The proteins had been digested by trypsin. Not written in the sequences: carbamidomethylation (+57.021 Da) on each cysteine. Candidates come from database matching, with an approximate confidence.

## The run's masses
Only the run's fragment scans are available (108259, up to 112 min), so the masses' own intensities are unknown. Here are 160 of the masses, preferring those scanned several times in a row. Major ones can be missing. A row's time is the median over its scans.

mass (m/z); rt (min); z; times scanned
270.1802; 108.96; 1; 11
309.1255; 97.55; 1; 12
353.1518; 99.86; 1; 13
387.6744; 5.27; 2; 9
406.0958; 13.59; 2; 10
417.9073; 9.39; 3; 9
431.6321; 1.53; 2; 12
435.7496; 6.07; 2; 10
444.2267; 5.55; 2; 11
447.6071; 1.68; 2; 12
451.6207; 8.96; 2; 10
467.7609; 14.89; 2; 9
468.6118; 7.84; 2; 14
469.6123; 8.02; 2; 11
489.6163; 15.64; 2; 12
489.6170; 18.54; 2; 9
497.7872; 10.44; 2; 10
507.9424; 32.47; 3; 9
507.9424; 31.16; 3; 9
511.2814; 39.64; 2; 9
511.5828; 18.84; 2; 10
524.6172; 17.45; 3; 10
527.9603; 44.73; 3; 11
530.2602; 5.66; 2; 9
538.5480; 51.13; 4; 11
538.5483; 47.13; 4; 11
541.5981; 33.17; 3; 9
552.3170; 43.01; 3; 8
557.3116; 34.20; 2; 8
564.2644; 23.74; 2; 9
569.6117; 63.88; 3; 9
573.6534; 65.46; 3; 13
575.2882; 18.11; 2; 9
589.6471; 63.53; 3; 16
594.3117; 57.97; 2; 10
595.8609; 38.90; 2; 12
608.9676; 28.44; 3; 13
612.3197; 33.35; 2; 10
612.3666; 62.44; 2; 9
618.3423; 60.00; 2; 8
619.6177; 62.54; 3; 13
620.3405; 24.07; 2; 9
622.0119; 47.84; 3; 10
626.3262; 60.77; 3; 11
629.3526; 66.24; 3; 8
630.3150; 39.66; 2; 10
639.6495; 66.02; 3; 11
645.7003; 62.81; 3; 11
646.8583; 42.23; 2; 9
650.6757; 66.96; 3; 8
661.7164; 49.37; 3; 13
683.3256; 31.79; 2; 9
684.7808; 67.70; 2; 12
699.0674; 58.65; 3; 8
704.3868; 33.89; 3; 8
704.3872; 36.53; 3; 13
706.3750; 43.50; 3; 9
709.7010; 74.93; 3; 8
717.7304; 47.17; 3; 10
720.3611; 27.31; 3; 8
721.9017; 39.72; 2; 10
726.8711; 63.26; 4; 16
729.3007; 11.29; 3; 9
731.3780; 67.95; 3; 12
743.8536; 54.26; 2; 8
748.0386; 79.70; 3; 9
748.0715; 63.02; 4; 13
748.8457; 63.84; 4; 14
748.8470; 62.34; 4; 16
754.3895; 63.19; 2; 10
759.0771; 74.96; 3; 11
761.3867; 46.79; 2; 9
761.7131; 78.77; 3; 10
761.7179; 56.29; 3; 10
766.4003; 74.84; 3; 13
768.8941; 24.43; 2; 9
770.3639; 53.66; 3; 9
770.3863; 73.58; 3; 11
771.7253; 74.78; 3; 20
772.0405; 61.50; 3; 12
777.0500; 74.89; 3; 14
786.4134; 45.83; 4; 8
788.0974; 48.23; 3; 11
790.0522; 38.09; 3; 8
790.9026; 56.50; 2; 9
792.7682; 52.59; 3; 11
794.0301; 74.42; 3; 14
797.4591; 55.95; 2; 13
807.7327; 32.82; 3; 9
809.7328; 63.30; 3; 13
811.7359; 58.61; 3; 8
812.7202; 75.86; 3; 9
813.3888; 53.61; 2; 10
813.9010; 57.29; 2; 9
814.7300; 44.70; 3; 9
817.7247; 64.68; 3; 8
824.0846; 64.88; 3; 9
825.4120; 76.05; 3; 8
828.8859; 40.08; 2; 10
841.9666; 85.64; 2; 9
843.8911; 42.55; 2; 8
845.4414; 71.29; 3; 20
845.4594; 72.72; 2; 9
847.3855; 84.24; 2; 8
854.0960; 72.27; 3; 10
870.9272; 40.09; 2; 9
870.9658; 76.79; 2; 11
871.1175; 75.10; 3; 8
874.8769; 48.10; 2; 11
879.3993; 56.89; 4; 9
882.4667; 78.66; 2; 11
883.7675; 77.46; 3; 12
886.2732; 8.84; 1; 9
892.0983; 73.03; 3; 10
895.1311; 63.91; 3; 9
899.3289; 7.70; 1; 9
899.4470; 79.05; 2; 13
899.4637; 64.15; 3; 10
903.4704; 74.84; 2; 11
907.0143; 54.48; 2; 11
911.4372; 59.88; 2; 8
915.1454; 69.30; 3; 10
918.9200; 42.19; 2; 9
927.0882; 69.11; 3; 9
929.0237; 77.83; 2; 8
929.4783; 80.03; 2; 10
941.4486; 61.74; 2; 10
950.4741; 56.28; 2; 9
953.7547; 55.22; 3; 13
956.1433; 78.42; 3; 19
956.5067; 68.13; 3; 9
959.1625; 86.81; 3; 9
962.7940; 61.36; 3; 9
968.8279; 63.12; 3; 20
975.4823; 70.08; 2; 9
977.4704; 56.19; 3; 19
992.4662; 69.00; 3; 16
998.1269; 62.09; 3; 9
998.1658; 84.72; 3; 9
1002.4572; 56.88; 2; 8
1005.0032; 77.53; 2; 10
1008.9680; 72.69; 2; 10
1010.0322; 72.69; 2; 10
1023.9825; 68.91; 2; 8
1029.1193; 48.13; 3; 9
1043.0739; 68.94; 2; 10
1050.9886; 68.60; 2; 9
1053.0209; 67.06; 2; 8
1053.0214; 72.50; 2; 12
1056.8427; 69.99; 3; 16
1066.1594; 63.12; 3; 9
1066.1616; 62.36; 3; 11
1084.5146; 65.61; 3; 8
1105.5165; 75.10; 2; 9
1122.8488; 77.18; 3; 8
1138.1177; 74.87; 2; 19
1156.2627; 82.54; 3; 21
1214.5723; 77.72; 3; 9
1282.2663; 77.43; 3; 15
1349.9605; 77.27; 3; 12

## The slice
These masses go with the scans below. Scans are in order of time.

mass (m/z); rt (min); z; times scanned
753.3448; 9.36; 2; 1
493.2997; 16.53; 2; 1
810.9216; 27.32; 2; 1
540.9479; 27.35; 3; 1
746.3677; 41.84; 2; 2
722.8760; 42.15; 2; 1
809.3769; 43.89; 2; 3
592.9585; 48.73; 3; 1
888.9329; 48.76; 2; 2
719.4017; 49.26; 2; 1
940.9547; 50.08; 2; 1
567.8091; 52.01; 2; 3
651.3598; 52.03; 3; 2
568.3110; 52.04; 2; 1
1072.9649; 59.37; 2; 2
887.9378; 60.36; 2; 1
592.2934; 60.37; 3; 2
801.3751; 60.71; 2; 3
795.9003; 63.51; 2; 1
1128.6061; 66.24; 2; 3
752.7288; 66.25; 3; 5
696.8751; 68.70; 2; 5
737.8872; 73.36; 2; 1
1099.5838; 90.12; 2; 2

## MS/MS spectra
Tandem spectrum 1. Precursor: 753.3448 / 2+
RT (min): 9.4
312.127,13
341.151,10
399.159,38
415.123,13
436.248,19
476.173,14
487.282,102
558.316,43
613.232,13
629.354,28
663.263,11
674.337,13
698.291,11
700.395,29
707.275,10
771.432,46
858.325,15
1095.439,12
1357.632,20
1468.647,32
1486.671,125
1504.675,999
Assignment: HSSSPAMQNEAFAK via the M+1 peak (medium)
Peaks accounted for:
312.127,13 <b3>
341.151,10 <unassigned>
399.159,38 <b4>
415.123,13 <unassigned>
436.248,19 <y4>
476.173,14 <unassigned>
487.282,102 <unassigned>
558.316,43 <unassigned>
613.232,13 <unassigned>
629.354,28 <unassigned>
663.263,11 <unassigned>
674.337,13 <unassigned>
698.291,11 <b7>
700.395,29 <unassigned>
707.275,10 <unassigned>
771.432,46 <unassigned>
858.325,15 <unassigned>
1095.439,12 <unassigned>
1357.632,20 <unassigned>
1468.647,32 <unassigned>
1486.671,125 <unassigned>
1504.675,999 <precursor>

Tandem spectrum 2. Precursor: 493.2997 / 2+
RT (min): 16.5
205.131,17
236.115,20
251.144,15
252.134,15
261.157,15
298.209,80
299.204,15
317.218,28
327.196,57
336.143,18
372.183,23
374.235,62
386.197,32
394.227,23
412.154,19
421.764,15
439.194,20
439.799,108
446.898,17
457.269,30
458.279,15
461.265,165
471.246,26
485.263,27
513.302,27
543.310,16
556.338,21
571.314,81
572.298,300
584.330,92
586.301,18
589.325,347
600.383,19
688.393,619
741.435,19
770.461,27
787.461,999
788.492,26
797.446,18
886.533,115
Assignment: VVVVQSGIGK (high)
Peaks accounted for:
205.131,17 <unassigned>
236.115,20 <unassigned>
251.144,15 <unassigned>
252.134,15 <unassigned>
261.157,15 <unassigned>
298.209,80 <b3>
299.204,15 <y3-H2O>
317.218,28 <y3>
327.196,57 <unassigned>
336.143,18 <unassigned>
372.183,23 <int. VQSG>
374.235,62 <y4>
386.197,32 <int. QSGI>
394.227,23 <y8++>
412.154,19 <unassigned>
421.764,15 <unassigned>
439.194,20 <unassigned>
439.799,108 <unassigned>
446.898,17 <unassigned>
457.269,30 <unassigned>
458.279,15 <unassigned>
461.265,165 <y5>
471.246,26 <unassigned>
485.263,27 <unassigned>
513.302,27 <unassigned>
543.310,16 <unassigned>
556.338,21 <unassigned>
571.314,81 <y6-H2O>
572.298,300 <y6-NH3>
584.330,92 <unassigned>
586.301,18 <unassigned>
589.325,347 <y6>
600.383,19 <unassigned>
688.393,619 <y7>
741.435,19 <unassigned>
770.461,27 <unassigned>
787.461,999 <y8>
788.492,26 <unassigned>
797.446,18 <unassigned>
886.533,115 <y9>

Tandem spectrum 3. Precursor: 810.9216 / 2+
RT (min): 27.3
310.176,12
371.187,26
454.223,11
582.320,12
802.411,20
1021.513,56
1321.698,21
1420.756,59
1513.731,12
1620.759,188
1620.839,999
Assignment: AEVATKPEVTLGDYK (fairly high)
Peaks accounted for:
310.176,12 <y2>
371.187,26 <b4>
454.223,11 <b5-H2O>
582.320,12 <b6-H2O>
802.411,20 <precursor-NH3++>
1021.513,56 <y9>
1321.698,21 <y12>
1420.756,59 <y13>
1513.731,12 <unassigned>
1620.759,188 <unassigned>
1620.839,999 <precursor>

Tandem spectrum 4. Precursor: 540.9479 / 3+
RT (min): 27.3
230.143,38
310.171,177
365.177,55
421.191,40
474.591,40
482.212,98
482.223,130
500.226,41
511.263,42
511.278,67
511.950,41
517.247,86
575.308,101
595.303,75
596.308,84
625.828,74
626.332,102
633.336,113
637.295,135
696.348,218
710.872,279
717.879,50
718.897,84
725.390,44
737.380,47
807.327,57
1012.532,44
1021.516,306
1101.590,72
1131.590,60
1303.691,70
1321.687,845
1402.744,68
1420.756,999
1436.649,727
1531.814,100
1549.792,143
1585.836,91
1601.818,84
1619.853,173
Same neutral mass as scan 3, at another charge and at about the same time. Recurring here: scan 3's y2, y9, y12 and y13.
Assignment: AEVATKPEVTLGDYK (high)
Peaks accounted for:
230.143,38 <unassigned>
310.171,177 <y2>
365.177,55 <unassigned>
421.191,40 <unassigned>
474.591,40 <unassigned>
482.212,98 <unassigned>
482.223,130 <y4>
500.226,41 <unassigned>
511.263,42 <y9++>
511.278,67 <unassigned>
511.950,41 <unassigned>
517.247,86 <unassigned>
575.308,101 <y10++>
595.303,75 <y5>
596.308,84 <unassigned>
625.828,74 <y11++>
626.332,102 <y11++ isotope>
633.336,113 <unassigned>
637.295,135 <unassigned>
696.348,218 <y6>
710.872,279 <y13++>
717.879,50 <unassigned>
718.897,84 <unassigned>
725.390,44 <unassigned>
737.380,47 <unassigned>
807.327,57 <unassigned>
1012.532,44 <unassigned>
1021.516,306 <y9>
1101.590,72 <unassigned>
1131.590,60 <y10-H2O>
1303.691,70 <y12-H2O>
1321.687,845 <y12>
1402.744,68 <y13-H2O>
1420.756,999 <y13>
1436.649,727 <unassigned>
1531.814,100 <y14-H2O>
1549.792,143 <y14>
1585.836,91 <unassigned>
1601.818,84 <unassigned>
1619.853,173 <unassigned>

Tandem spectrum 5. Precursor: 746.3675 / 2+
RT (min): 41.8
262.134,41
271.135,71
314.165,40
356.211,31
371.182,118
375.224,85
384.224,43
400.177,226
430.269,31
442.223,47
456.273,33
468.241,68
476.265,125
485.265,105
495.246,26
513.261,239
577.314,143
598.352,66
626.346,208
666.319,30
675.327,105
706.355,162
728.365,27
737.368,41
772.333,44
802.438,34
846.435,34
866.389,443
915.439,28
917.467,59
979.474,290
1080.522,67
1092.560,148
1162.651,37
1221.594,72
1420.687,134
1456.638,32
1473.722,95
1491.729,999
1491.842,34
Assignment: AAGAELLCETTLDK (high)
Peaks accounted for:
262.134,41 <y2>
271.135,71 <b4>
314.165,40 <unassigned>
356.211,31 <unassigned>
371.182,118 <unassigned>
375.224,85 <y3>
384.224,43 <unassigned>
400.177,226 <b5>
430.269,31 <unassigned>
442.223,47 <unassigned>
456.273,33 <unassigned>
468.241,68 <unassigned>
476.265,125 <y4>
485.265,105 <a6>
495.246,26 <b6-H2O>
513.261,239 <b6>
577.314,143 <y5>
598.352,66 <a7>
626.346,208 <b7>
666.319,30 <y12-H2O++>
675.327,105 <y12++>
706.355,162 <y6>
728.365,27 <unassigned>
737.368,41 <precursor-H2O++>
772.333,44 <unassigned>
802.438,34 <unassigned>
846.435,34 <unassigned>
866.389,443 <y7>
915.439,28 <unassigned>
917.467,59 <unassigned>
979.474,290 <y8>
1080.522,67 <unassigned>
1092.560,148 <y9>
1162.651,37 <unassigned>
1221.594,72 <y10>
1420.687,134 <y13>
1456.638,32 <unassigned>
1473.722,95 <unassigned>
1491.729,999 <precursor>
1491.842,34 <unassigned>

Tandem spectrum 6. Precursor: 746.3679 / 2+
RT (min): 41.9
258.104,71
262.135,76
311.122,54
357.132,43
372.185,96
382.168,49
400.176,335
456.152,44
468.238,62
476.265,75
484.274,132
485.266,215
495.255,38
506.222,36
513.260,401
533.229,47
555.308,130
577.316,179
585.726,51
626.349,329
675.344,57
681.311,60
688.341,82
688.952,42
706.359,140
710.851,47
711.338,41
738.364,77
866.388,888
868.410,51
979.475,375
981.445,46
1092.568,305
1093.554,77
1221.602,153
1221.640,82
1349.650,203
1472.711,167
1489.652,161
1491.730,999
The same precursor as scan 5 and at about the same time. Recurring here: scan 5's y2, y4, y5, y6, y7, y8, y9 and y10.
Assignment: AAGAELLCETTLDK (high)
Peaks accounted for:
258.104,71 <unassigned>
262.135,76 <y2>
311.122,54 <unassigned>
357.132,43 <unassigned>
372.185,96 <a5>
382.168,49 <b5-H2O>
400.176,335 <b5>
456.152,44 <unassigned>
468.238,62 <unassigned>
476.265,75 <y4>
484.274,132 <unassigned>
485.266,215 <a6>
495.255,38 <b6-H2O>
506.222,36 <unassigned>
513.260,401 <b6>
533.229,47 <unassigned>
555.308,130 <unassigned>
577.316,179 <y5>
585.726,51 <unassigned>
626.349,329 <b7>
675.344,57 <y12++>
681.311,60 <unassigned>
688.341,82 <y6-H2O>
688.952,42 <unassigned>
706.359,140 <y6>
710.851,47 <y13++>
711.338,41 <unassigned>
738.364,77 <unassigned>
866.388,888 <y7>
868.410,51 <unassigned>
979.475,375 <y8>
981.445,46 <unassigned>
1092.568,305 <y9>
1093.554,77 <unassigned>
1221.602,153 <y10>
1221.640,82 <unassigned>
1349.650,203 <y12>
1472.711,167 <unassigned>
1489.652,161 <unassigned>
1491.730,999 <precursor>

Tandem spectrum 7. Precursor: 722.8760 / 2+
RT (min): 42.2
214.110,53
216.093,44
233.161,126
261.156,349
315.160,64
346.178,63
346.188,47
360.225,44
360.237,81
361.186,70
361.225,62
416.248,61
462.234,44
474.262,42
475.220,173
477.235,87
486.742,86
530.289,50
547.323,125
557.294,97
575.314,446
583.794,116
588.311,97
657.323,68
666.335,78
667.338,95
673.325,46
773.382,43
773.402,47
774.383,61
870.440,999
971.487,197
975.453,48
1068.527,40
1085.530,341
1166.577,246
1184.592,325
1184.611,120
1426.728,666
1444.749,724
Assignment: LFVNTPNALEGNR (high)
Peaks accounted for:
214.110,53 <unassigned>
216.093,44 <unassigned>
233.161,126 <a2>
261.156,349 <b2>
315.160,64 <unassigned>
346.178,63 <unassigned>
346.188,47 <y3>
360.225,44 <b3>
360.237,81 <unassigned>
361.186,70 <int. FVN>
361.225,62 <unassigned>
416.248,61 <unassigned>
462.234,44 <int. FVNT>
474.262,42 <b4>
475.220,173 <y4>
477.235,87 <y9-H2O++>
486.742,86 <unassigned>
530.289,50 <unassigned>
547.323,125 <a5>
557.294,97 <unassigned>
575.314,446 <b5>
583.794,116 <y11-H2O++>
588.311,97 <y5>
657.323,68 <y12-H2O++>
666.335,78 <y12++>
667.338,95 <unassigned>
673.325,46 <unassigned>
773.382,43 <y7>
773.402,47 <unassigned>
774.383,61 <unassigned>
870.440,999 <y8>
971.487,197 <y9>
975.453,48 <unassigned>
1068.527,40 <y10-NH3>
1085.530,341 <y10>
1166.577,246 <y11-H2O>
1184.592,325 <unassigned>
1184.611,120 <y11>
1426.728,666 <unassigned>
1444.749,724 <precursor>

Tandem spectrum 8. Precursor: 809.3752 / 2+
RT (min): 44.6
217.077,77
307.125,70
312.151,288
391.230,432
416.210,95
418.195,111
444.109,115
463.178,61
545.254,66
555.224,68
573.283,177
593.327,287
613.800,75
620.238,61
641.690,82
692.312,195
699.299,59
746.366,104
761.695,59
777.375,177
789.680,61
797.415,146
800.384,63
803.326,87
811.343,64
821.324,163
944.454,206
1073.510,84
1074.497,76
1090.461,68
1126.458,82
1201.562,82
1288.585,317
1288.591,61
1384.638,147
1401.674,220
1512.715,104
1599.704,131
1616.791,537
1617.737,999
Assignment: ESISQEM(ox)GFTTPFK (high)
Peaks accounted for:
217.077,77 <unassigned>
307.125,70 <unassigned>
312.151,288 <b3-H2O>
391.230,432 <y3>
416.210,95 <int. SISQ>
418.195,111 <unassigned>
444.109,115 <unassigned>
463.178,61 <unassigned>
545.254,66 <b5>
555.224,68 <unassigned>
573.283,177 <unassigned>
593.327,287 <y5>
613.800,75 <unassigned>
620.238,61 <unassigned>
641.690,82 <unassigned>
692.312,195 <unassigned>
699.299,59 <unassigned>
746.366,104 <unassigned>
761.695,59 <unassigned>
777.375,177 <precursor-CH4SO++>
789.680,61 <unassigned>
797.415,146 <y7>
800.384,63 <precursor-H2O++>
803.326,87 <b7-H2O>
811.343,64 <unassigned>
821.324,163 <b7>
944.454,206 <y8>
1073.510,84 <y9>
1074.497,76 <unassigned>
1090.461,68 <unassigned>
1126.458,82 <b10>
1201.562,82 <y10>
1288.585,317 <y11>
1288.591,61 <unassigned>
1384.638,147 <y12-NH3>
1401.674,220 <y12>
1512.715,104 <unassigned>
1599.704,131 <unassigned>
1616.791,537 <unassigned>
1617.737,999 <precursor>

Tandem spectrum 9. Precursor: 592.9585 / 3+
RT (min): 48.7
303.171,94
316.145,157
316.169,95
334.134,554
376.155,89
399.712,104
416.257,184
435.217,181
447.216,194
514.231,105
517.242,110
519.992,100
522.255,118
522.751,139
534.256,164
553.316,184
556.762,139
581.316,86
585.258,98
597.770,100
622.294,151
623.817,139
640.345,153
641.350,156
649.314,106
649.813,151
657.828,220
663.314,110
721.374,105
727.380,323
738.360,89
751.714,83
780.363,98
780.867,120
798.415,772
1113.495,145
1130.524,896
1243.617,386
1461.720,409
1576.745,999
Assignment: SIDFALSNMASSHIQR (high)
Peaks accounted for:
303.171,94 <y2>
316.145,157 <b3>
316.169,95 <unassigned>
334.134,554 <unassigned>
376.155,89 <unassigned>
399.712,104 <y7++>
416.257,184 <y3>
435.217,181 <unassigned>
447.216,194 <unassigned>
514.231,105 <unassigned>
517.242,110 <unassigned>
519.992,100 <unassigned>
522.255,118 <y9++>
522.751,139 <unassigned>
534.256,164 <b5>
553.316,184 <y4>
556.762,139 <y10-H2O++>
581.316,86 <unassigned>
585.258,98 <unassigned>
597.770,100 <unassigned>
622.294,151 <unassigned>
623.817,139 <unassigned>
640.345,153 <y5>
641.350,156 <unassigned>
649.314,106 <y12-NH3++>
649.813,151 <y12-NH3++ isotope>
657.828,220 <y12++>
663.314,110 <unassigned>
721.374,105 <unassigned>
727.380,323 <y6>
738.360,89 <unassigned>
751.714,83 <unassigned>
780.363,98 <y14-NH3++>
780.867,120 <y14-NH3++ isotope>
798.415,772 <y7>
1113.495,145 <y10-NH3>
1130.524,896 <y10>
1243.617,386 <y11>
1461.720,409 <y13>
1576.745,999 <y14>

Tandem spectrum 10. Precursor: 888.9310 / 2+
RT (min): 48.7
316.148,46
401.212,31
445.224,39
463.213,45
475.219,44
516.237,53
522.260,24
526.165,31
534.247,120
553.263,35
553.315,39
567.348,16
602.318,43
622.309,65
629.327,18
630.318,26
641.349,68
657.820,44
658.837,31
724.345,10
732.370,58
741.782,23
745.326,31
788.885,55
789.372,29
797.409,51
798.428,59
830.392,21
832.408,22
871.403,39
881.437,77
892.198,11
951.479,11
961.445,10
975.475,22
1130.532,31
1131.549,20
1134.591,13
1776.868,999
Same neutral mass as scan 9, at another charge and at about the same time. The peaks in common include scan 9's b3, b5, y4, y7, y9++, y10 and y12++.
Assignment: SIDFALSNMASSHIQR (high)
Peaks accounted for:
316.148,46 <b3>
401.212,31 <unassigned>
445.224,39 <unassigned>
463.213,45 <b4>
475.219,44 <unassigned>
516.237,53 <b5-H2O>
522.260,24 <y9++>
526.165,31 <unassigned>
534.247,120 <b5>
553.263,35 <unassigned>
553.315,39 <y4>
567.348,16 <unassigned>
602.318,43 <unassigned>
622.309,65 <y11++>
629.327,18 <b6-H2O>
630.318,26 <unassigned>
641.349,68 <unassigned>
657.820,44 <y12++>
658.837,31 <unassigned>
724.345,10 <unassigned>
732.370,58 <unassigned>
741.782,23 <unassigned>
745.326,31 <unassigned>
788.885,55 <y14++>
789.372,29 <unassigned>
797.409,51 <unassigned>
798.428,59 <y7>
830.392,21 <b8-H2O>
832.408,22 <unassigned>
871.403,39 <unassigned>
881.437,77 <unassigned>
892.198,11 <unassigned>
951.479,11 <unassigned>
961.445,10 <b9-H2O>
975.475,22 <unassigned>
1130.532,31 <y10>
1131.549,20 <unassigned>
1134.591,13 <unassigned>
1776.868,999 <unassigned>

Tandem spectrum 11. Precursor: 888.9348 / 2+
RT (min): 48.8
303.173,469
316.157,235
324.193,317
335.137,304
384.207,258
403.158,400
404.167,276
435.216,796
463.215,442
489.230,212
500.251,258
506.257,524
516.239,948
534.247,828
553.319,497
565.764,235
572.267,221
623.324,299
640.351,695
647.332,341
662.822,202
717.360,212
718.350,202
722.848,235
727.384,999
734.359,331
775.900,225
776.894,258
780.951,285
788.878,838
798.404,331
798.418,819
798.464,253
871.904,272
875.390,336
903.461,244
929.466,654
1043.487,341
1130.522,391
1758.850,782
The same neutral mass as scan 9, at another charge and at about the same time. The peaks in common include scan 9's b5, y2, y4, y5, y6, y7 and y10.
Assignment: SIDFALSNMASSHIQR (high)
Peaks accounted for:
303.173,469 <y2>
316.157,235 <unassigned>
324.193,317 <unassigned>
335.137,304 <unassigned>
384.207,258 <unassigned>
403.158,400 <unassigned>
404.167,276 <unassigned>
435.216,796 <a4>
463.215,442 <b4>
489.230,212 <unassigned>
500.251,258 <unassigned>
506.257,524 <a5>
516.239,948 <b5-H2O>
534.247,828 <b5>
553.319,497 <y4>
565.764,235 <y10++>
572.267,221 <unassigned>
623.324,299 <y5-NH3>
640.351,695 <y5>
647.332,341 <b6>
662.822,202 <unassigned>
717.360,212 <unassigned>
718.350,202 <unassigned>
722.848,235 <y13-NH3++>
727.384,999 <y6>
734.359,331 <b7>
775.900,225 <unassigned>
776.894,258 <unassigned>
780.951,285 <unassigned>
788.878,838 <y14++>
798.404,331 <unassigned>
798.418,819 <y7>
798.464,253 <unassigned>
871.904,272 <unassigned>
875.390,336 <unassigned>
903.461,244 <unassigned>
929.466,654 <y8>
1043.487,341 <y9>
1130.522,391 <y10>
1758.850,782 <unassigned>

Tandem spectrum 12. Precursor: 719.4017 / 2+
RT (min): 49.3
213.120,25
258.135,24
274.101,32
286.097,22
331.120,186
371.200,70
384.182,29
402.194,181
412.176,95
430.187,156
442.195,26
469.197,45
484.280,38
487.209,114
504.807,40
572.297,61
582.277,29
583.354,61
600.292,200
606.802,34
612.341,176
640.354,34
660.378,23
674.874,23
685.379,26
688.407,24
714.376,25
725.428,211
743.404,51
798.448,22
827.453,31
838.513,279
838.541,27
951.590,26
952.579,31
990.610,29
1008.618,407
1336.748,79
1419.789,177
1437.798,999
Assignment: TGDGVGILLQISHK (high)
Peaks accounted for:
213.120,25 <unassigned>
258.135,24 <unassigned>
274.101,32 <b3>
286.097,22 <unassigned>
331.120,186 <b4>
371.200,70 <y3>
384.182,29 <unassigned>
402.194,181 <a5>
412.176,95 <b5-H2O>
430.187,156 <b5>
442.195,26 <unassigned>
469.197,45 <b6-H2O>
484.280,38 <y4>
487.209,114 <b6>
504.807,40 <y9++>
572.297,61 <a7>
582.277,29 <b7-H2O>
583.354,61 <unassigned>
600.292,200 <b7>
606.802,34 <unassigned>
612.341,176 <y5>
640.354,34 <y12++>
660.378,23 <unassigned>
674.874,23 <unassigned>
685.379,26 <unassigned>
688.407,24 <unassigned>
714.376,25 <unassigned>
725.428,211 <y6>
743.404,51 <unassigned>
798.448,22 <unassigned>
827.453,31 <unassigned>
838.513,279 <y7>
838.541,27 <unassigned>
951.590,26 <y8>
952.579,31 <unassigned>
990.610,29 <y9-H2O>
1008.618,407 <y9>
1336.748,79 <y13>
1419.789,177 <unassigned>
1437.798,999 <precursor>

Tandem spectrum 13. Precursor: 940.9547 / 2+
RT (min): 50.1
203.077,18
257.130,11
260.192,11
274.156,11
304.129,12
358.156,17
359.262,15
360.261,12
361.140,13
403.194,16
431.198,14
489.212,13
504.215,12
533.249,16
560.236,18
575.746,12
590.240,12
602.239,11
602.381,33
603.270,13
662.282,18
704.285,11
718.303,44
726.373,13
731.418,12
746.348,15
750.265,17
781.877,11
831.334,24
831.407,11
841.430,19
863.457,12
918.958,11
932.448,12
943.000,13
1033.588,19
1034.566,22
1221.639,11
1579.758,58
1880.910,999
Assignment: MAVEETGMGIMEDKVIK (high)
Peaks accounted for:
203.077,18 <unassigned>
257.130,11 <unassigned>
260.192,11 <y2>
274.156,11 <a3>
304.129,12 <unassigned>
358.156,17 <unassigned>
359.262,15 <y3>
360.261,12 <unassigned>
361.140,13 <unassigned>
403.194,16 <unassigned>
431.198,14 <b4>
489.212,13 <unassigned>
504.215,12 <unassigned>
533.249,16 <unassigned>
560.236,18 <b5>
575.746,12 <unassigned>
590.240,12 <unassigned>
602.239,11 <unassigned>
602.381,33 <y5>
603.270,13 <unassigned>
662.282,18 <unassigned>
704.285,11 <unassigned>
718.303,44 <b7>
726.373,13 <unassigned>
731.418,12 <y6>
746.348,15 <unassigned>
750.265,17 <unassigned>
781.877,11 <y14-NH3++>
831.334,24 <b8-H2O>
831.407,11 <y15-NH3++>
841.430,19 <unassigned>
863.457,12 <unassigned>
918.958,11 <unassigned>
932.448,12 <precursor-NH3++>
943.000,13 <unassigned>
1033.588,19 <unassigned>
1034.566,22 <unassigned>
1221.639,11 <unassigned>
1579.758,58 <y14>
1880.910,999 <precursor>

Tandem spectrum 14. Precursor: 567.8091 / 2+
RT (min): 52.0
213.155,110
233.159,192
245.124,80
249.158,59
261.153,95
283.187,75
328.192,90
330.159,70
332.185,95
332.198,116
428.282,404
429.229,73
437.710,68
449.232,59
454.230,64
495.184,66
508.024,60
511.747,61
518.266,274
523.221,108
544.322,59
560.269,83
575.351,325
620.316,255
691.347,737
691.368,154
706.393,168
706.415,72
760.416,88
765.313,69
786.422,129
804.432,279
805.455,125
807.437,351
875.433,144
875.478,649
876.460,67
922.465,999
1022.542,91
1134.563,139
Assignment: VIDTMFPIAK (fairly high)
Peaks accounted for:
213.155,110 <b2>
233.159,192 <unassigned>
245.124,80 <unassigned>
249.158,59 <unassigned>
261.153,95 <unassigned>
283.187,75 <unassigned>
328.192,90 <b3>
330.159,70 <unassigned>
332.185,95 <unassigned>
332.198,116 <unassigned>
428.282,404 <y4>
429.229,73 <b4>
437.710,68 <unassigned>
449.232,59 <unassigned>
454.230,64 <unassigned>
495.184,66 <int. DTMF>
508.024,60 <unassigned>
511.747,61 <unassigned>
518.266,274 <unassigned>
523.221,108 <unassigned>
544.322,59 <unassigned>
560.269,83 <b5>
575.351,325 <y5>
620.316,255 <unassigned>
691.347,737 <unassigned>
691.368,154 <unassigned>
706.393,168 <y6>
706.415,72 <unassigned>
760.416,88 <unassigned>
765.313,69 <unassigned>
786.422,129 <unassigned>
804.432,279 <unassigned>
805.455,125 <unassigned>
807.437,351 <y7>
875.433,144 <unassigned>
875.478,649 <unassigned>
876.460,67 <unassigned>
922.465,999 <y8>
1022.542,91 <unassigned>
1134.563,139 <unassigned>

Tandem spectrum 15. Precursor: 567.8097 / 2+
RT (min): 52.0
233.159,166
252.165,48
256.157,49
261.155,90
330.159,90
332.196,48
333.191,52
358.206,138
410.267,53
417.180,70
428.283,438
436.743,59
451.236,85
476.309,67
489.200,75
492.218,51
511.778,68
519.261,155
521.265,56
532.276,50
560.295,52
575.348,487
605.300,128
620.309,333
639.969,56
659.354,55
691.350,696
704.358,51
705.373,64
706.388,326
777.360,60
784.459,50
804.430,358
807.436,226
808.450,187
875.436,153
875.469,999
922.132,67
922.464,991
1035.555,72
The same precursor as scan 14 and at about the same time. The peaks in common include scan 14's y4, y5, y6, y7 and y8.
Assignment: VIDTMFPIAK (high)
Peaks accounted for:
233.159,166 <unassigned>
252.165,48 <unassigned>
256.157,49 <unassigned>
261.155,90 <unassigned>
330.159,90 <unassigned>
332.196,48 <unassigned>
333.191,52 <unassigned>
358.206,138 <unassigned>
410.267,53 <unassigned>
417.180,70 <unassigned>
428.283,438 <y4>
436.743,59 <unassigned>
451.236,85 <unassigned>
476.309,67 <unassigned>
489.200,75 <unassigned>
492.218,51 <unassigned>
511.778,68 <unassigned>
519.261,155 <unassigned>
521.265,56 <unassigned>
532.276,50 <unassigned>
560.295,52 <unassigned>
575.348,487 <y5>
605.300,128 <unassigned>
620.309,333 <unassigned>
639.969,56 <unassigned>
659.354,55 <unassigned>
691.350,696 <unassigned>
704.358,51 <unassigned>
705.373,64 <unassigned>
706.388,326 <y6>
777.360,60 <unassigned>
784.459,50 <unassigned>
804.430,358 <unassigned>
807.436,226 <y7>
808.450,187 <unassigned>
875.436,153 <unassigned>
875.469,999 <unassigned>
922.132,67 <unassigned>
922.464,991 <y8>
1035.555,72 <y9>

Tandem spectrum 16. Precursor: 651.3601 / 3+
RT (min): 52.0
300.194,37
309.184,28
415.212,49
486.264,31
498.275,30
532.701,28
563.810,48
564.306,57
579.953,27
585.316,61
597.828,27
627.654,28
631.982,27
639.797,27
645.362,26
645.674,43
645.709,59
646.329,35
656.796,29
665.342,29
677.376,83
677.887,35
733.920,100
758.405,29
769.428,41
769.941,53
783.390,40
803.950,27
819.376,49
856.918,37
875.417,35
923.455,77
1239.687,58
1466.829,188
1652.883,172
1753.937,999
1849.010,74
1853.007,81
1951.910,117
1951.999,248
Assignment: VVTDAINLRPQIEAAVDK (fairly high)
Peaks accounted for:
300.194,37 <b3>
309.184,28 <unassigned>
415.212,49 <b4>
486.264,31 <b5>
498.275,30 <unassigned>
532.701,28 <unassigned>
563.810,48 <y10++>
564.306,57 <unassigned>
579.953,27 <unassigned>
585.316,61 <y16+++>
597.828,27 <unassigned>
627.654,28 <unassigned>
631.982,27 <unassigned>
639.797,27 <unassigned>
645.362,26 <precursor-H2O+++>
645.674,43 <unassigned>
645.709,59 <unassigned>
646.329,35 <unassigned>
656.796,29 <unassigned>
665.342,29 <unassigned>
677.376,83 <y12++>
677.887,35 <unassigned>
733.920,100 <y13++>
758.405,29 <unassigned>
769.428,41 <y14++>
769.941,53 <unassigned>
783.390,40 <unassigned>
803.950,27 <unassigned>
819.376,49 <unassigned>
856.918,37 <unassigned>
875.417,35 <unassigned>
923.455,77 <unassigned>
1239.687,58 <y11>
1466.829,188 <y13>
1652.883,172 <y15>
1753.937,999 <y16>
1849.010,74 <unassigned>
1853.007,81 <y17>
1951.910,117 <unassigned>
1951.999,248 <unassigned>

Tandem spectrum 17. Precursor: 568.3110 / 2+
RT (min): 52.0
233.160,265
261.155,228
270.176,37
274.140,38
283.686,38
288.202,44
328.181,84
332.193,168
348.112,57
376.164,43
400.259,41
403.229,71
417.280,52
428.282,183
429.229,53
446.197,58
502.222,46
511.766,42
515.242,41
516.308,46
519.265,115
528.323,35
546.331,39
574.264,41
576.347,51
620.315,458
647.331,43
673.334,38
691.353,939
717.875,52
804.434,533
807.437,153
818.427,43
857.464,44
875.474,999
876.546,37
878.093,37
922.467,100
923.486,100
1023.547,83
Assignment: VIDTMFPIAK via the M+1 peak (medium)
Peaks accounted for:
233.160,265 <unassigned>
261.155,228 <unassigned>
270.176,37 <unassigned>
274.140,38 <unassigned>
283.686,38 <unassigned>
288.202,44 <unassigned>
328.181,84 <b3>
332.193,168 <unassigned>
348.112,57 <unassigned>
376.164,43 <unassigned>
400.259,41 <unassigned>
403.229,71 <unassigned>
417.280,52 <unassigned>
428.282,183 <y4>
429.229,53 <b4>
446.197,58 <unassigned>
502.222,46 <unassigned>
511.766,42 <unassigned>
515.242,41 <unassigned>
516.308,46 <unassigned>
519.265,115 <unassigned>
528.323,35 <unassigned>
546.331,39 <unassigned>
574.264,41 <unassigned>
576.347,51 <unassigned>
620.315,458 <unassigned>
647.331,43 <unassigned>
673.334,38 <unassigned>
691.353,939 <unassigned>
717.875,52 <unassigned>
804.434,533 <unassigned>
807.437,153 <y7>
818.427,43 <unassigned>
857.464,44 <unassigned>
875.474,999 <unassigned>
876.546,37 <unassigned>
878.093,37 <unassigned>
922.467,100 <y8>
923.486,100 <unassigned>
1023.547,83 <unassigned>

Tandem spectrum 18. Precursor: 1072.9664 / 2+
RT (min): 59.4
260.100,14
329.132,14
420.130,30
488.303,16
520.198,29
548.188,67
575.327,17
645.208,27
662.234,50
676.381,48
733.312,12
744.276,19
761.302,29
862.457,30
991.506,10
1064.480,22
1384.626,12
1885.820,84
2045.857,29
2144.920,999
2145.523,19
Assignment: VCCGANVDDYEWTSEVLK (high)
Peaks accounted for:
260.100,14 <b2>
329.132,14 <unassigned>
420.130,30 <b3>
488.303,16 <y4>
520.198,29 <a5>
548.188,67 <b5>
575.327,17 <y5>
645.208,27 <b6-NH3>
662.234,50 <b6>
676.381,48 <y6>
733.312,12 <unassigned>
744.276,19 <b7-NH3>
761.302,29 <b7>
862.457,30 <y7>
991.506,10 <y8>
1064.480,22 <unassigned>
1384.626,12 <y11>
1885.820,84 <y16>
2045.857,29 <y17>
2144.920,999 <precursor>
2145.523,19 <unassigned>

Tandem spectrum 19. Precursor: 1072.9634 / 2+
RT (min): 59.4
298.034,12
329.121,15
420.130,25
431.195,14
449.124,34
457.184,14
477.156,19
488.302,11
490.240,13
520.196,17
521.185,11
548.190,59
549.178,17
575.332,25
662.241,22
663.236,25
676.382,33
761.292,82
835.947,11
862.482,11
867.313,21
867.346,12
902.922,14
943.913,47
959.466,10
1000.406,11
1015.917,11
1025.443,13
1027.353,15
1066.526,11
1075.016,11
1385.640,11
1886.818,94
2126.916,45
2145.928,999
The same precursor as scan 18 and at about the same time. Shared peaks include scan 18's b3, b5, b6, b7, y4, y5 and y6.
Assignment: VCCGANVDDYEWTSEVLK (high)
Peaks accounted for:
298.034,12 <unassigned>
329.121,15 <unassigned>
420.130,25 <b3>
431.195,14 <unassigned>
449.124,34 <unassigned>
457.184,14 <unassigned>
477.156,19 <b4>
488.302,11 <y4>
490.240,13 <unassigned>
520.196,17 <a5>
521.185,11 <unassigned>
548.190,59 <b5>
549.178,17 <unassigned>
575.332,25 <y5>
662.241,22 <b6>
663.236,25 <unassigned>
676.382,33 <y6>
761.292,82 <b7>
835.947,11 <unassigned>
862.482,11 <unassigned>
867.313,21 <unassigned>
867.346,12 <unassigned>
902.922,14 <unassigned>
943.913,47 <unassigned>
959.466,10 <unassigned>
1000.406,11 <unassigned>
1015.917,11 <unassigned>
1025.443,13 <unassigned>
1027.353,15 <unassigned>
1066.526,11 <unassigned>
1075.016,11 <unassigned>
1385.640,11 <unassigned>
1886.818,94 <unassigned>
2126.916,45 <unassigned>
2145.928,999 <unassigned>

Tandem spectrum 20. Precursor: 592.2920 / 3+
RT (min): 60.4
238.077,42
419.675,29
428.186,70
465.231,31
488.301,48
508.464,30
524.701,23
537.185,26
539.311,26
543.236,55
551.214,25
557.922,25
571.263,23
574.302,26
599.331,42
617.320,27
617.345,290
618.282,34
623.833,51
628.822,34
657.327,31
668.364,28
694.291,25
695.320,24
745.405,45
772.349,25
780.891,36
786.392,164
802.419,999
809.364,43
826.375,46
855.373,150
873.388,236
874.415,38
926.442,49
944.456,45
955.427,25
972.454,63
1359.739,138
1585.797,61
Assignment: GNDELKDTVWEEVLK (high)
Peaks accounted for:
238.077,42 <unassigned>
419.675,29 <unassigned>
428.186,70 <unassigned>
465.231,31 <unassigned>
488.301,48 <y4>
508.464,30 <unassigned>
524.701,23 <unassigned>
537.185,26 <unassigned>
539.311,26 <unassigned>
543.236,55 <unassigned>
551.214,25 <unassigned>
557.922,25 <unassigned>
571.263,23 <b10-NH3++>
574.302,26 <unassigned>
599.331,42 <y5-H2O>
617.320,27 <unassigned>
617.345,290 <y5>
618.282,34 <unassigned>
623.833,51 <y10++>
628.822,34 <unassigned>
657.327,31 <unassigned>
668.364,28 <unassigned>
694.291,25 <unassigned>
695.320,24 <unassigned>
745.405,45 <unassigned>
772.349,25 <b7>
780.891,36 <unassigned>
786.392,164 <y6-NH3>
802.419,999 <unassigned>
809.364,43 <unassigned>
826.375,46 <unassigned>
855.373,150 <b8-H2O>
873.388,236 <b8>
874.415,38 <unassigned>
926.442,49 <unassigned>
944.456,45 <a9>
955.427,25 <b9-NH3>
972.454,63 <b9>
1359.739,138 <y11>
1585.797,61 <y13-H2O>

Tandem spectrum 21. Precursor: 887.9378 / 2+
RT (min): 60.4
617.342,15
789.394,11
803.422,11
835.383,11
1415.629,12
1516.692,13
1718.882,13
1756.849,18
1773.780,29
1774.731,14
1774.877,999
Assignment: GNDELKDTVWEEVLK (low)
Peaks accounted for:
617.342,15 <y5>
789.394,11 <unassigned>
803.422,11 <y6>
835.383,11 <unassigned>
1415.629,12 <unassigned>
1516.692,13 <unassigned>
1718.882,13 <unassigned>
1756.849,18 <unassigned>
1773.780,29 <unassigned>
1774.731,14 <unassigned>
1774.877,999 <precursor>

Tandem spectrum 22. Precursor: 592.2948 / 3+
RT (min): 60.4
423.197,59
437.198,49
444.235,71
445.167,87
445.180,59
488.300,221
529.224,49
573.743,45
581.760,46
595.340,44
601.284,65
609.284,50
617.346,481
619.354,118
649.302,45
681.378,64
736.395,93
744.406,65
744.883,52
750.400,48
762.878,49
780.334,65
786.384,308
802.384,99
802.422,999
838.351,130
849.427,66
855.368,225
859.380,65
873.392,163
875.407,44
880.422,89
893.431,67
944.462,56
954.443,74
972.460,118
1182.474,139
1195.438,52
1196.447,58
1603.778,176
Same precursor as scan 20 and at about the same time. Recurring here: scan 20's b8, b9, y4 and y5.
Assignment: GNDELKDTVWEEVLK (fairly high)
Peaks accounted for:
423.197,59 <unassigned>
437.198,49 <b8++>
444.235,71 <unassigned>
445.167,87 <int. WEE>
445.180,59 <unassigned>
488.300,221 <y4>
529.224,49 <b5>
573.743,45 <unassigned>
581.760,46 <unassigned>
595.340,44 <unassigned>
601.284,65 <unassigned>
609.284,50 <unassigned>
617.346,481 <y5>
619.354,118 <unassigned>
649.302,45 <unassigned>
681.378,64 <unassigned>
736.395,93 <y12-NH3++>
744.406,65 <unassigned>
744.883,52 <unassigned>
750.400,48 <unassigned>
762.878,49 <unassigned>
780.334,65 <unassigned>
786.384,308 <unassigned>
802.384,99 <unassigned>
802.422,999 <y13++>
838.351,130 <unassigned>
849.427,66 <unassigned>
855.368,225 <b8-H2O>
859.380,65 <unassigned>
873.392,163 <b8>
875.407,44 <unassigned>
880.422,89 <unassigned>
893.431,67 <unassigned>
944.462,56 <a9>
954.443,74 <b9-H2O>
972.460,118 <b9>
1182.474,139 <unassigned>
1195.438,52 <unassigned>
1196.447,58 <unassigned>
1603.778,176 <unassigned>

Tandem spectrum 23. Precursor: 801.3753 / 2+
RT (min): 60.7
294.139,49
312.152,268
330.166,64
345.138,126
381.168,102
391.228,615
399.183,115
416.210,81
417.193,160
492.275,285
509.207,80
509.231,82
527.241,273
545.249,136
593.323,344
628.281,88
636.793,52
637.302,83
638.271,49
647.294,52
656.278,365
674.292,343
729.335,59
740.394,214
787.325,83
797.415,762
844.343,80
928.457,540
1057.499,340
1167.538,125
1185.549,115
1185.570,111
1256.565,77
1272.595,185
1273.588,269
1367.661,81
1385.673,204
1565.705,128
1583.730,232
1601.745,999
Relative to scan 8, the neutral mass is about 16.00 Da lighter. The peaks in common include that scan's b5, y3, y5 and y7. Shifted by that mass: scan 8's y8 to 928.457, y9 to 1057.499, y10 to 1185.570, y11 to 1272.595, y12 to 1385.673.
Assignment: ESISQEMGFTTPFK (high)
Peaks accounted for:
294.139,49 <unassigned>
312.152,268 <b3-H2O>
330.166,64 <b3>
345.138,126 <int. SQE>
381.168,102 <unassigned>
391.228,615 <y3>
399.183,115 <b4-H2O>
416.210,81 <int. SISQ>
417.193,160 <b4>
492.275,285 <y4>
509.207,80 <unassigned>
509.231,82 <unassigned>
527.241,273 <b5-H2O>
545.249,136 <b5>
593.323,344 <y5>
628.281,88 <y11-NH3++>
636.793,52 <y11++>
637.302,83 <unassigned>
638.271,49 <unassigned>
647.294,52 <unassigned>
656.278,365 <b6-H2O>
674.292,343 <b6>
729.335,59 <unassigned>
740.394,214 <y6>
787.325,83 <b7-H2O>
797.415,762 <y7>
844.343,80 <b8-H2O>
928.457,540 <y8>
1057.499,340 <y9>
1167.538,125 <y10-H2O>
1185.549,115 <unassigned>
1185.570,111 <y10>
1256.565,77 <unassigned>
1272.595,185 <y11>
1273.588,269 <y11 isotope>
1367.661,81 <y12-H2O>
1385.673,204 <y12>
1565.705,128 <unassigned>
1583.730,232 <unassigned>
1601.745,999 <precursor>

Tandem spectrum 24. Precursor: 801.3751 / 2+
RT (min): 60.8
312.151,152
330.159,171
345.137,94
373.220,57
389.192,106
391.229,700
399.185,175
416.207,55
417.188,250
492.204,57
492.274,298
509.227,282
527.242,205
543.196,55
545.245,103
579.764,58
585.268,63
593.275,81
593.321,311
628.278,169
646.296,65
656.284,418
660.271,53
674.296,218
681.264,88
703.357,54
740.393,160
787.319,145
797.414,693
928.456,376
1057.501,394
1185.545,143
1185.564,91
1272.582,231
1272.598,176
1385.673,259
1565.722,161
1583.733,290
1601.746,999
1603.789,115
The same precursor as scan 23 and at about the same time. The peaks in common include scan 23's y5, y6, y7, y8, y9, y10, y11 and y12.
Assignment: ESISQEMGFTTPFK (high)
Peaks accounted for:
312.151,152 <b3-H2O>
330.159,171 <b3>
345.137,94 <int. SQE>
373.220,57 <y3-H2O>
389.192,106 <unassigned>
391.229,700 <y3>
399.185,175 <b4-H2O>
416.207,55 <unassigned>
417.188,250 <b4>
492.204,57 <unassigned>
492.274,298 <y4>
509.227,282 <unassigned>
527.242,205 <b5-H2O>
543.196,55 <unassigned>
545.245,103 <b5>
579.764,58 <unassigned>
585.268,63 <unassigned>
593.275,81 <y10++>
593.321,311 <y5>
628.278,169 <y11-NH3++>
646.296,65 <unassigned>
656.284,418 <b6-H2O>
660.271,53 <unassigned>
674.296,218 <b6>
681.264,88 <unassigned>
703.357,54 <unassigned>
740.393,160 <y6>
787.319,145 <b7-H2O>
797.414,693 <y7>
928.456,376 <y8>
1057.501,394 <y9>
1185.545,143 <unassigned>
1185.564,91 <y10>
1272.582,231 <unassigned>
1272.598,176 <y11>
1385.673,259 <y12>
1565.722,161 <unassigned>
1583.733,290 <unassigned>
1601.746,999 <precursor>
1603.789,115 <unassigned>

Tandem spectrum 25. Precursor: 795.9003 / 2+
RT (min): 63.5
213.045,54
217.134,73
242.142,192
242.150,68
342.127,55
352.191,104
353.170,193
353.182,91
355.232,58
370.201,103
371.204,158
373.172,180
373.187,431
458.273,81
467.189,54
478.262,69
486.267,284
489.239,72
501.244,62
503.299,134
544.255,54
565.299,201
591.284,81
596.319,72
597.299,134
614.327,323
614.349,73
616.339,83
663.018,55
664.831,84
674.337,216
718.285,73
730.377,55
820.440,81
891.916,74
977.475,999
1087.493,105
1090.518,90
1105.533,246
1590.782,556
Assignment: MIQIQPWESSMIK (high)
Peaks accounted for:
213.045,54 <unassigned>
217.134,73 <a2>
242.142,192 <unassigned>
242.150,68 <int. IQ>
342.127,55 <unassigned>
352.191,104 <unassigned>
353.170,193 <unassigned>
353.182,91 <unassigned>
355.232,58 <int. IQI>
370.201,103 <unassigned>
371.204,158 <unassigned>
373.172,180 <unassigned>
373.187,431 <b3>
458.273,81 <a4>
467.189,54 <unassigned>
478.262,69 <y4>
486.267,284 <b4>
489.239,72 <y8++>
501.244,62 <unassigned>
503.299,134 <unassigned>
544.255,54 <y9-H2O++>
565.299,201 <y5>
591.284,81 <unassigned>
596.319,72 <b5-H2O>
597.299,134 <b5-NH3>
614.327,323 <b5>
614.349,73 <unassigned>
616.339,83 <unassigned>
663.018,55 <unassigned>
664.831,84 <y11-H2O++>
674.337,216 <unassigned>
718.285,73 <unassigned>
730.377,55 <y12++>
820.440,81 <unassigned>
891.916,74 <unassigned>
977.475,999 <y8>
1087.493,105 <y9-H2O>
1090.518,90 <unassigned>
1105.533,246 <y9>
1590.782,556 <precursor>

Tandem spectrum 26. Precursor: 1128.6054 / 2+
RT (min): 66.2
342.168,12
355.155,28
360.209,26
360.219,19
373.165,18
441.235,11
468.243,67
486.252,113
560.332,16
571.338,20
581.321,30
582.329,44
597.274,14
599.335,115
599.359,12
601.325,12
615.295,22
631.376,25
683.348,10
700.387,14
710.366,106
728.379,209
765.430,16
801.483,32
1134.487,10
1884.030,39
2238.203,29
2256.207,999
Assignment: EGSVIIEPTSGNTGIGLASIAAAK (fairly high)
Peaks accounted for:
342.168,12 <unassigned>
355.155,28 <b4-H2O>
360.209,26 <unassigned>
360.219,19 <y4>
373.165,18 <b4>
441.235,11 <unassigned>
468.243,67 <b5-H2O>
486.252,113 <b5>
560.332,16 <y6>
571.338,20 <a6>
581.321,30 <b6-H2O>
582.329,44 <unassigned>
597.274,14 <unassigned>
599.335,115 <b6>
599.359,12 <unassigned>
601.325,12 <unassigned>
615.295,22 <unassigned>
631.376,25 <y7>
683.348,10 <unassigned>
700.387,14 <a7>
710.366,106 <b7-H2O>
728.379,209 <b7>
765.430,16 <unassigned>
801.483,32 <y9>
1134.487,10 <unassigned>
1884.030,39 <y20>
2238.203,29 <unassigned>
2256.207,999 <unassigned>

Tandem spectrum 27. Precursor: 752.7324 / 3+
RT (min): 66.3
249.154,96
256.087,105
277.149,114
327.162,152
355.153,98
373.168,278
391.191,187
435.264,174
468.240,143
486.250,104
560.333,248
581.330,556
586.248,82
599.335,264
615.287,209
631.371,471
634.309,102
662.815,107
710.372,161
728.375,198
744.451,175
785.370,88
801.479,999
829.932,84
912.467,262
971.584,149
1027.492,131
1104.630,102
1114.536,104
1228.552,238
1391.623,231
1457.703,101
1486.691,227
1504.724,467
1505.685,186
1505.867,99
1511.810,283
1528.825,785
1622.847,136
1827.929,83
Same neutral mass as scan 26, in a different charge state and at about the same time. Shared peaks include that scan's b4, b5, b6, b7, y6, y7 and y9.
Assignment: EGSVIIEPTSGNTGIGLASIAAAK (fairly high)
Peaks accounted for:
249.154,96 <unassigned>
256.087,105 <b3-H2O>
277.149,114 <unassigned>
327.162,152 <unassigned>
355.153,98 <b4-H2O>
373.168,278 <b4>
391.191,187 <unassigned>
435.264,174 <unassigned>
468.240,143 <b5-H2O>
486.250,104 <b5>
560.333,248 <y6>
581.330,556 <b6-H2O>
586.248,82 <unassigned>
599.335,264 <b6>
615.287,209 <unassigned>
631.371,471 <y7>
634.309,102 <unassigned>
662.815,107 <unassigned>
710.372,161 <b7-H2O>
728.375,198 <b7>
744.451,175 <y8>
785.370,88 <unassigned>
801.479,999 <y9>
829.932,84 <unassigned>
912.467,262 <unassigned>
971.584,149 <y11>
1027.492,131 <unassigned>
1104.630,102 <unassigned>
1114.536,104 <unassigned>
1228.552,238 <unassigned>
1391.623,231 <unassigned>
1457.703,101 <unassigned>
1486.691,227 <unassigned>
1504.724,467 <unassigned>
1505.685,186 <unassigned>
1505.867,99 <unassigned>
1511.810,283 <y17-NH3>
1528.825,785 <y17>
1622.847,136 <unassigned>
1827.929,83 <unassigned>
Probably co-isolated: LYNSDCGIFLFR, charge 2, m/z 752.86; its peaks: 391.191 b3, 912.467 y7, 1027.492 y8, 1391.623 y11

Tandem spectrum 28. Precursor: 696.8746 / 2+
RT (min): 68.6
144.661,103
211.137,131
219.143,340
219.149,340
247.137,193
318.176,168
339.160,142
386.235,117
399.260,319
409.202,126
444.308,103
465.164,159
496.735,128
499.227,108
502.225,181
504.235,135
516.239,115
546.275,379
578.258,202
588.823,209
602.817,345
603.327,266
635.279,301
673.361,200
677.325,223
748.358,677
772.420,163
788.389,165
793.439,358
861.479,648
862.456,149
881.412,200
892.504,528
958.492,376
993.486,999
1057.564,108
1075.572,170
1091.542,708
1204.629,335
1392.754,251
Assignment: FVAVDPHDIPIVA (high)
Peaks accounted for:
144.661,103 <unassigned>
211.137,131 <unassigned>
219.143,340 <unassigned>
219.149,340 <a2>
247.137,193 <unassigned>
318.176,168 <b3>
339.160,142 <unassigned>
386.235,117 <unassigned>
399.260,319 <y4>
409.202,126 <unassigned>
444.308,103 <unassigned>
465.164,159 <unassigned>
496.735,128 <unassigned>
499.227,108 <unassigned>
502.225,181 <unassigned>
504.235,135 <unassigned>
516.239,115 <unassigned>
546.275,379 <b10++>
578.258,202 <unassigned>
588.823,209 <unassigned>
602.817,345 <b11++>
603.327,266 <unassigned>
635.279,301 <unassigned>
673.361,200 <int. PHDIPI>
677.325,223 <unassigned>
748.358,677 <unassigned>
772.420,163 <unassigned>
788.389,165 <unassigned>
793.439,358 <unassigned>
861.479,648 <y8>
862.456,149 <unassigned>
881.412,200 <b8>
892.504,528 <unassigned>
958.492,376 <y9-H2O>
993.486,999 <unassigned>
1057.564,108 <y10-H2O>
1075.572,170 <y10>
1091.542,708 <b10>
1204.629,335 <b11>
1392.754,251 <unassigned>

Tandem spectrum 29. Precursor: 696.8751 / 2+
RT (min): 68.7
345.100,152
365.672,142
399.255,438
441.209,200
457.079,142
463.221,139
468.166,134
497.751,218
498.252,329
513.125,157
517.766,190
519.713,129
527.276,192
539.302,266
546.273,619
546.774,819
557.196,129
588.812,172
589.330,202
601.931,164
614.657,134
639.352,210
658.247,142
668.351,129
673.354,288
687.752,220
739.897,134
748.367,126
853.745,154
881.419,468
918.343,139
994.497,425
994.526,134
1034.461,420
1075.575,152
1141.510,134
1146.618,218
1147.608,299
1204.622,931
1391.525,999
The same precursor as scan 28 and at about the same time. The peaks in common include scan 28's b8, b10++, b11, y4 and y10.
Assignment: FVAVDPHDIPIVA (high)
Peaks accounted for:
345.100,152 <unassigned>
365.672,142 <unassigned>
399.255,438 <y4>
441.209,200 <b8++>
457.079,142 <unassigned>
463.221,139 <unassigned>
468.166,134 <unassigned>
497.751,218 <b9++>
498.252,329 <unassigned>
513.125,157 <unassigned>
517.766,190 <unassigned>
519.713,129 <unassigned>
527.276,192 <unassigned>
539.302,266 <unassigned>
546.273,619 <b10++>
546.774,819 <b10++ isotope>
557.196,129 <unassigned>
588.812,172 <unassigned>
589.330,202 <unassigned>
601.931,164 <unassigned>
614.657,134 <unassigned>
639.352,210 <unassigned>
658.247,142 <unassigned>
668.351,129 <unassigned>
673.354,288 <unassigned>
687.752,220 <unassigned>
739.897,134 <unassigned>
748.367,126 <b7-H2O>
853.745,154 <unassigned>
881.419,468 <b8>
918.343,139 <unassigned>
994.497,425 <b9>
994.526,134 <unassigned>
1034.461,420 <unassigned>
1075.575,152 <y10>
1141.510,134 <unassigned>
1146.618,218 <y11>
1147.608,299 <unassigned>
1204.622,931 <b11>
1391.525,999 <unassigned>

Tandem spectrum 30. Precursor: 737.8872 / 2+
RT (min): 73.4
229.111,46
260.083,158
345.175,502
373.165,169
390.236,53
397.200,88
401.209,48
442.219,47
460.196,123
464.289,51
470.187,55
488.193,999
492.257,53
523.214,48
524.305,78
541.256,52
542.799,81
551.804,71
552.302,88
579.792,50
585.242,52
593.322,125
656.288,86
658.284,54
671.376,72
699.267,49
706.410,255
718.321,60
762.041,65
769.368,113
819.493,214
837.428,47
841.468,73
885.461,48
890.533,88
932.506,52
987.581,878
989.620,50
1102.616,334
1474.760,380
Assignment: none found

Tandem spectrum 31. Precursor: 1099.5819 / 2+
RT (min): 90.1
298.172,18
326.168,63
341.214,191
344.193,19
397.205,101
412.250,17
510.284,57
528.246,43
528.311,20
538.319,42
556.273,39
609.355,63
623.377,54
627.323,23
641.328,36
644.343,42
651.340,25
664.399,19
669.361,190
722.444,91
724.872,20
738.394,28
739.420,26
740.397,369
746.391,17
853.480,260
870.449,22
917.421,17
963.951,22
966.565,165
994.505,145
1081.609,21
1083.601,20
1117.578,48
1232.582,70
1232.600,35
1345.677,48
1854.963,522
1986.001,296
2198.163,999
Assignment: VLMPDLAIIDPQFTMTAPPK (high)
Peaks accounted for:
298.172,18 <unassigned>
326.168,63 <int. PDL>
341.214,191 <y3>
344.193,19 <unassigned>
397.205,101 <int. PDLA>
412.250,17 <y4>
510.284,57 <unassigned>
528.246,43 <unassigned>
528.311,20 <unassigned>
538.319,42 <unassigned>
556.273,39 <b5>
609.355,63 <unassigned>
623.377,54 <int. PDLAII>
627.323,23 <y6-NH3>
641.328,36 <unassigned>
644.343,42 <y6>
651.340,25 <unassigned>
664.399,19 <unassigned>
669.361,190 <b6>
722.444,91 <unassigned>
724.872,20 <unassigned>
738.394,28 <unassigned>
739.420,26 <unassigned>
740.397,369 <b7>
746.391,17 <unassigned>
853.480,260 <b8>
870.449,22 <y16-H2O++>
917.421,17 <unassigned>
963.951,22 <unassigned>
966.565,165 <b9>
994.505,145 <unassigned>
1081.609,21 <unassigned>
1083.601,20 <unassigned>
1117.578,48 <y10>
1232.582,70 <unassigned>
1232.600,35 <y11>
1345.677,48 <y12>
1854.963,522 <y17>
1986.001,296 <y18>
2198.163,999 <precursor>

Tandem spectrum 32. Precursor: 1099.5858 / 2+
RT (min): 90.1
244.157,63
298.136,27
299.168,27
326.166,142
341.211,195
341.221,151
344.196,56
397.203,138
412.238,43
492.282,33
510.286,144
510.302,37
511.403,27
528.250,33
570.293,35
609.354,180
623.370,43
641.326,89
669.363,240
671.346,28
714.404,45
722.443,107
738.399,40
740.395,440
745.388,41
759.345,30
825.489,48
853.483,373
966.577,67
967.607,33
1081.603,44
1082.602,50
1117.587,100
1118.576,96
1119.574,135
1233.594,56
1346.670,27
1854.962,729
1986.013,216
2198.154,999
Same precursor as scan 31 and at about the same time. Recurring here: that scan's b6, b7, b8, b9, y3, y10, y17 and y18.
Assignment: VLMPDLAIIDPQFTMTAPPK (fairly high)
Peaks accounted for:
244.157,63 <unassigned>
298.136,27 <unassigned>
299.168,27 <unassigned>
326.166,142 <unassigned>
341.211,195 <unassigned>
341.221,151 <y3>
344.196,56 <b3>
397.203,138 <unassigned>
412.238,43 <unassigned>
492.282,33 <unassigned>
510.286,144 <unassigned>
510.302,37 <unassigned>
511.403,27 <unassigned>
528.250,33 <unassigned>
570.293,35 <unassigned>
609.354,180 <unassigned>
623.370,43 <unassigned>
641.326,89 <unassigned>
669.363,240 <b6>
671.346,28 <unassigned>
714.404,45 <unassigned>
722.443,107 <unassigned>
738.399,40 <unassigned>
740.395,440 <b7>
745.388,41 <y7>
759.345,30 <unassigned>
825.489,48 <a8>
853.483,373 <b8>
966.577,67 <b9>
967.607,33 <unassigned>
1081.603,44 <b10>
1082.602,50 <b10 isotope>
1117.587,100 <y10>
1118.576,96 <unassigned>
1119.574,135 <unassigned>
1233.594,56 <unassigned>
1346.670,27 <unassigned>
1854.962,729 <y17>
1986.013,216 <y18>
2198.154,999 <precursor>

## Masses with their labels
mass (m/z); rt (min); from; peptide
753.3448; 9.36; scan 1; HSSSPAMQNEAFAK via the M+1 peak (uncertain)
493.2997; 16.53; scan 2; VVVVQSGIGK
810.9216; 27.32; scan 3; AEVATKPEVTLGDYK
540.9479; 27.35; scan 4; AEVATKPEVTLGDYK
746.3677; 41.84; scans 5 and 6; AAGAELLCETTLDK
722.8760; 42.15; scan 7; LFVNTPNALEGNR
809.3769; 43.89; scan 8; ESISQEM(ox)GFTTPFK
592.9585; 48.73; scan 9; SIDFALSNMASSHIQR
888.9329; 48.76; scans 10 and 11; SIDFALSNMASSHIQR
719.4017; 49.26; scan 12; TGDGVGILLQISHK
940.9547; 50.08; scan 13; MAVEETGMGIMEDKVIK
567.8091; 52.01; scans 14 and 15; VIDTMFPIAK
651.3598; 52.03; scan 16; VVTDAINLRPQIEAAVDK
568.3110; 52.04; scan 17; VIDTMFPIAK via the M+1 peak (uncertain)
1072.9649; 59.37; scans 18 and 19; VCCGANVDDYEWTSEVLK
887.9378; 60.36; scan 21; GNDELKDTVWEEVLK (uncertain)
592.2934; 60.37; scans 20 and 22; GNDELKDTVWEEVLK
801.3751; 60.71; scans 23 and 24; ESISQEMGFTTPFK
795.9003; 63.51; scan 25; MIQIQPWESSMIK
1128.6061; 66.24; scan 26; EGSVIIEPTSGNTGIGLASIAAAK
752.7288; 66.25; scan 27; EGSVIIEPTSGNTGIGLASIAAAK
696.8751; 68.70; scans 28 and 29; FVAVDPHDIPIVA
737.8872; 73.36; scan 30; no label
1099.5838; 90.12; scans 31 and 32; VLMPDLAIIDPQFTMTAPPK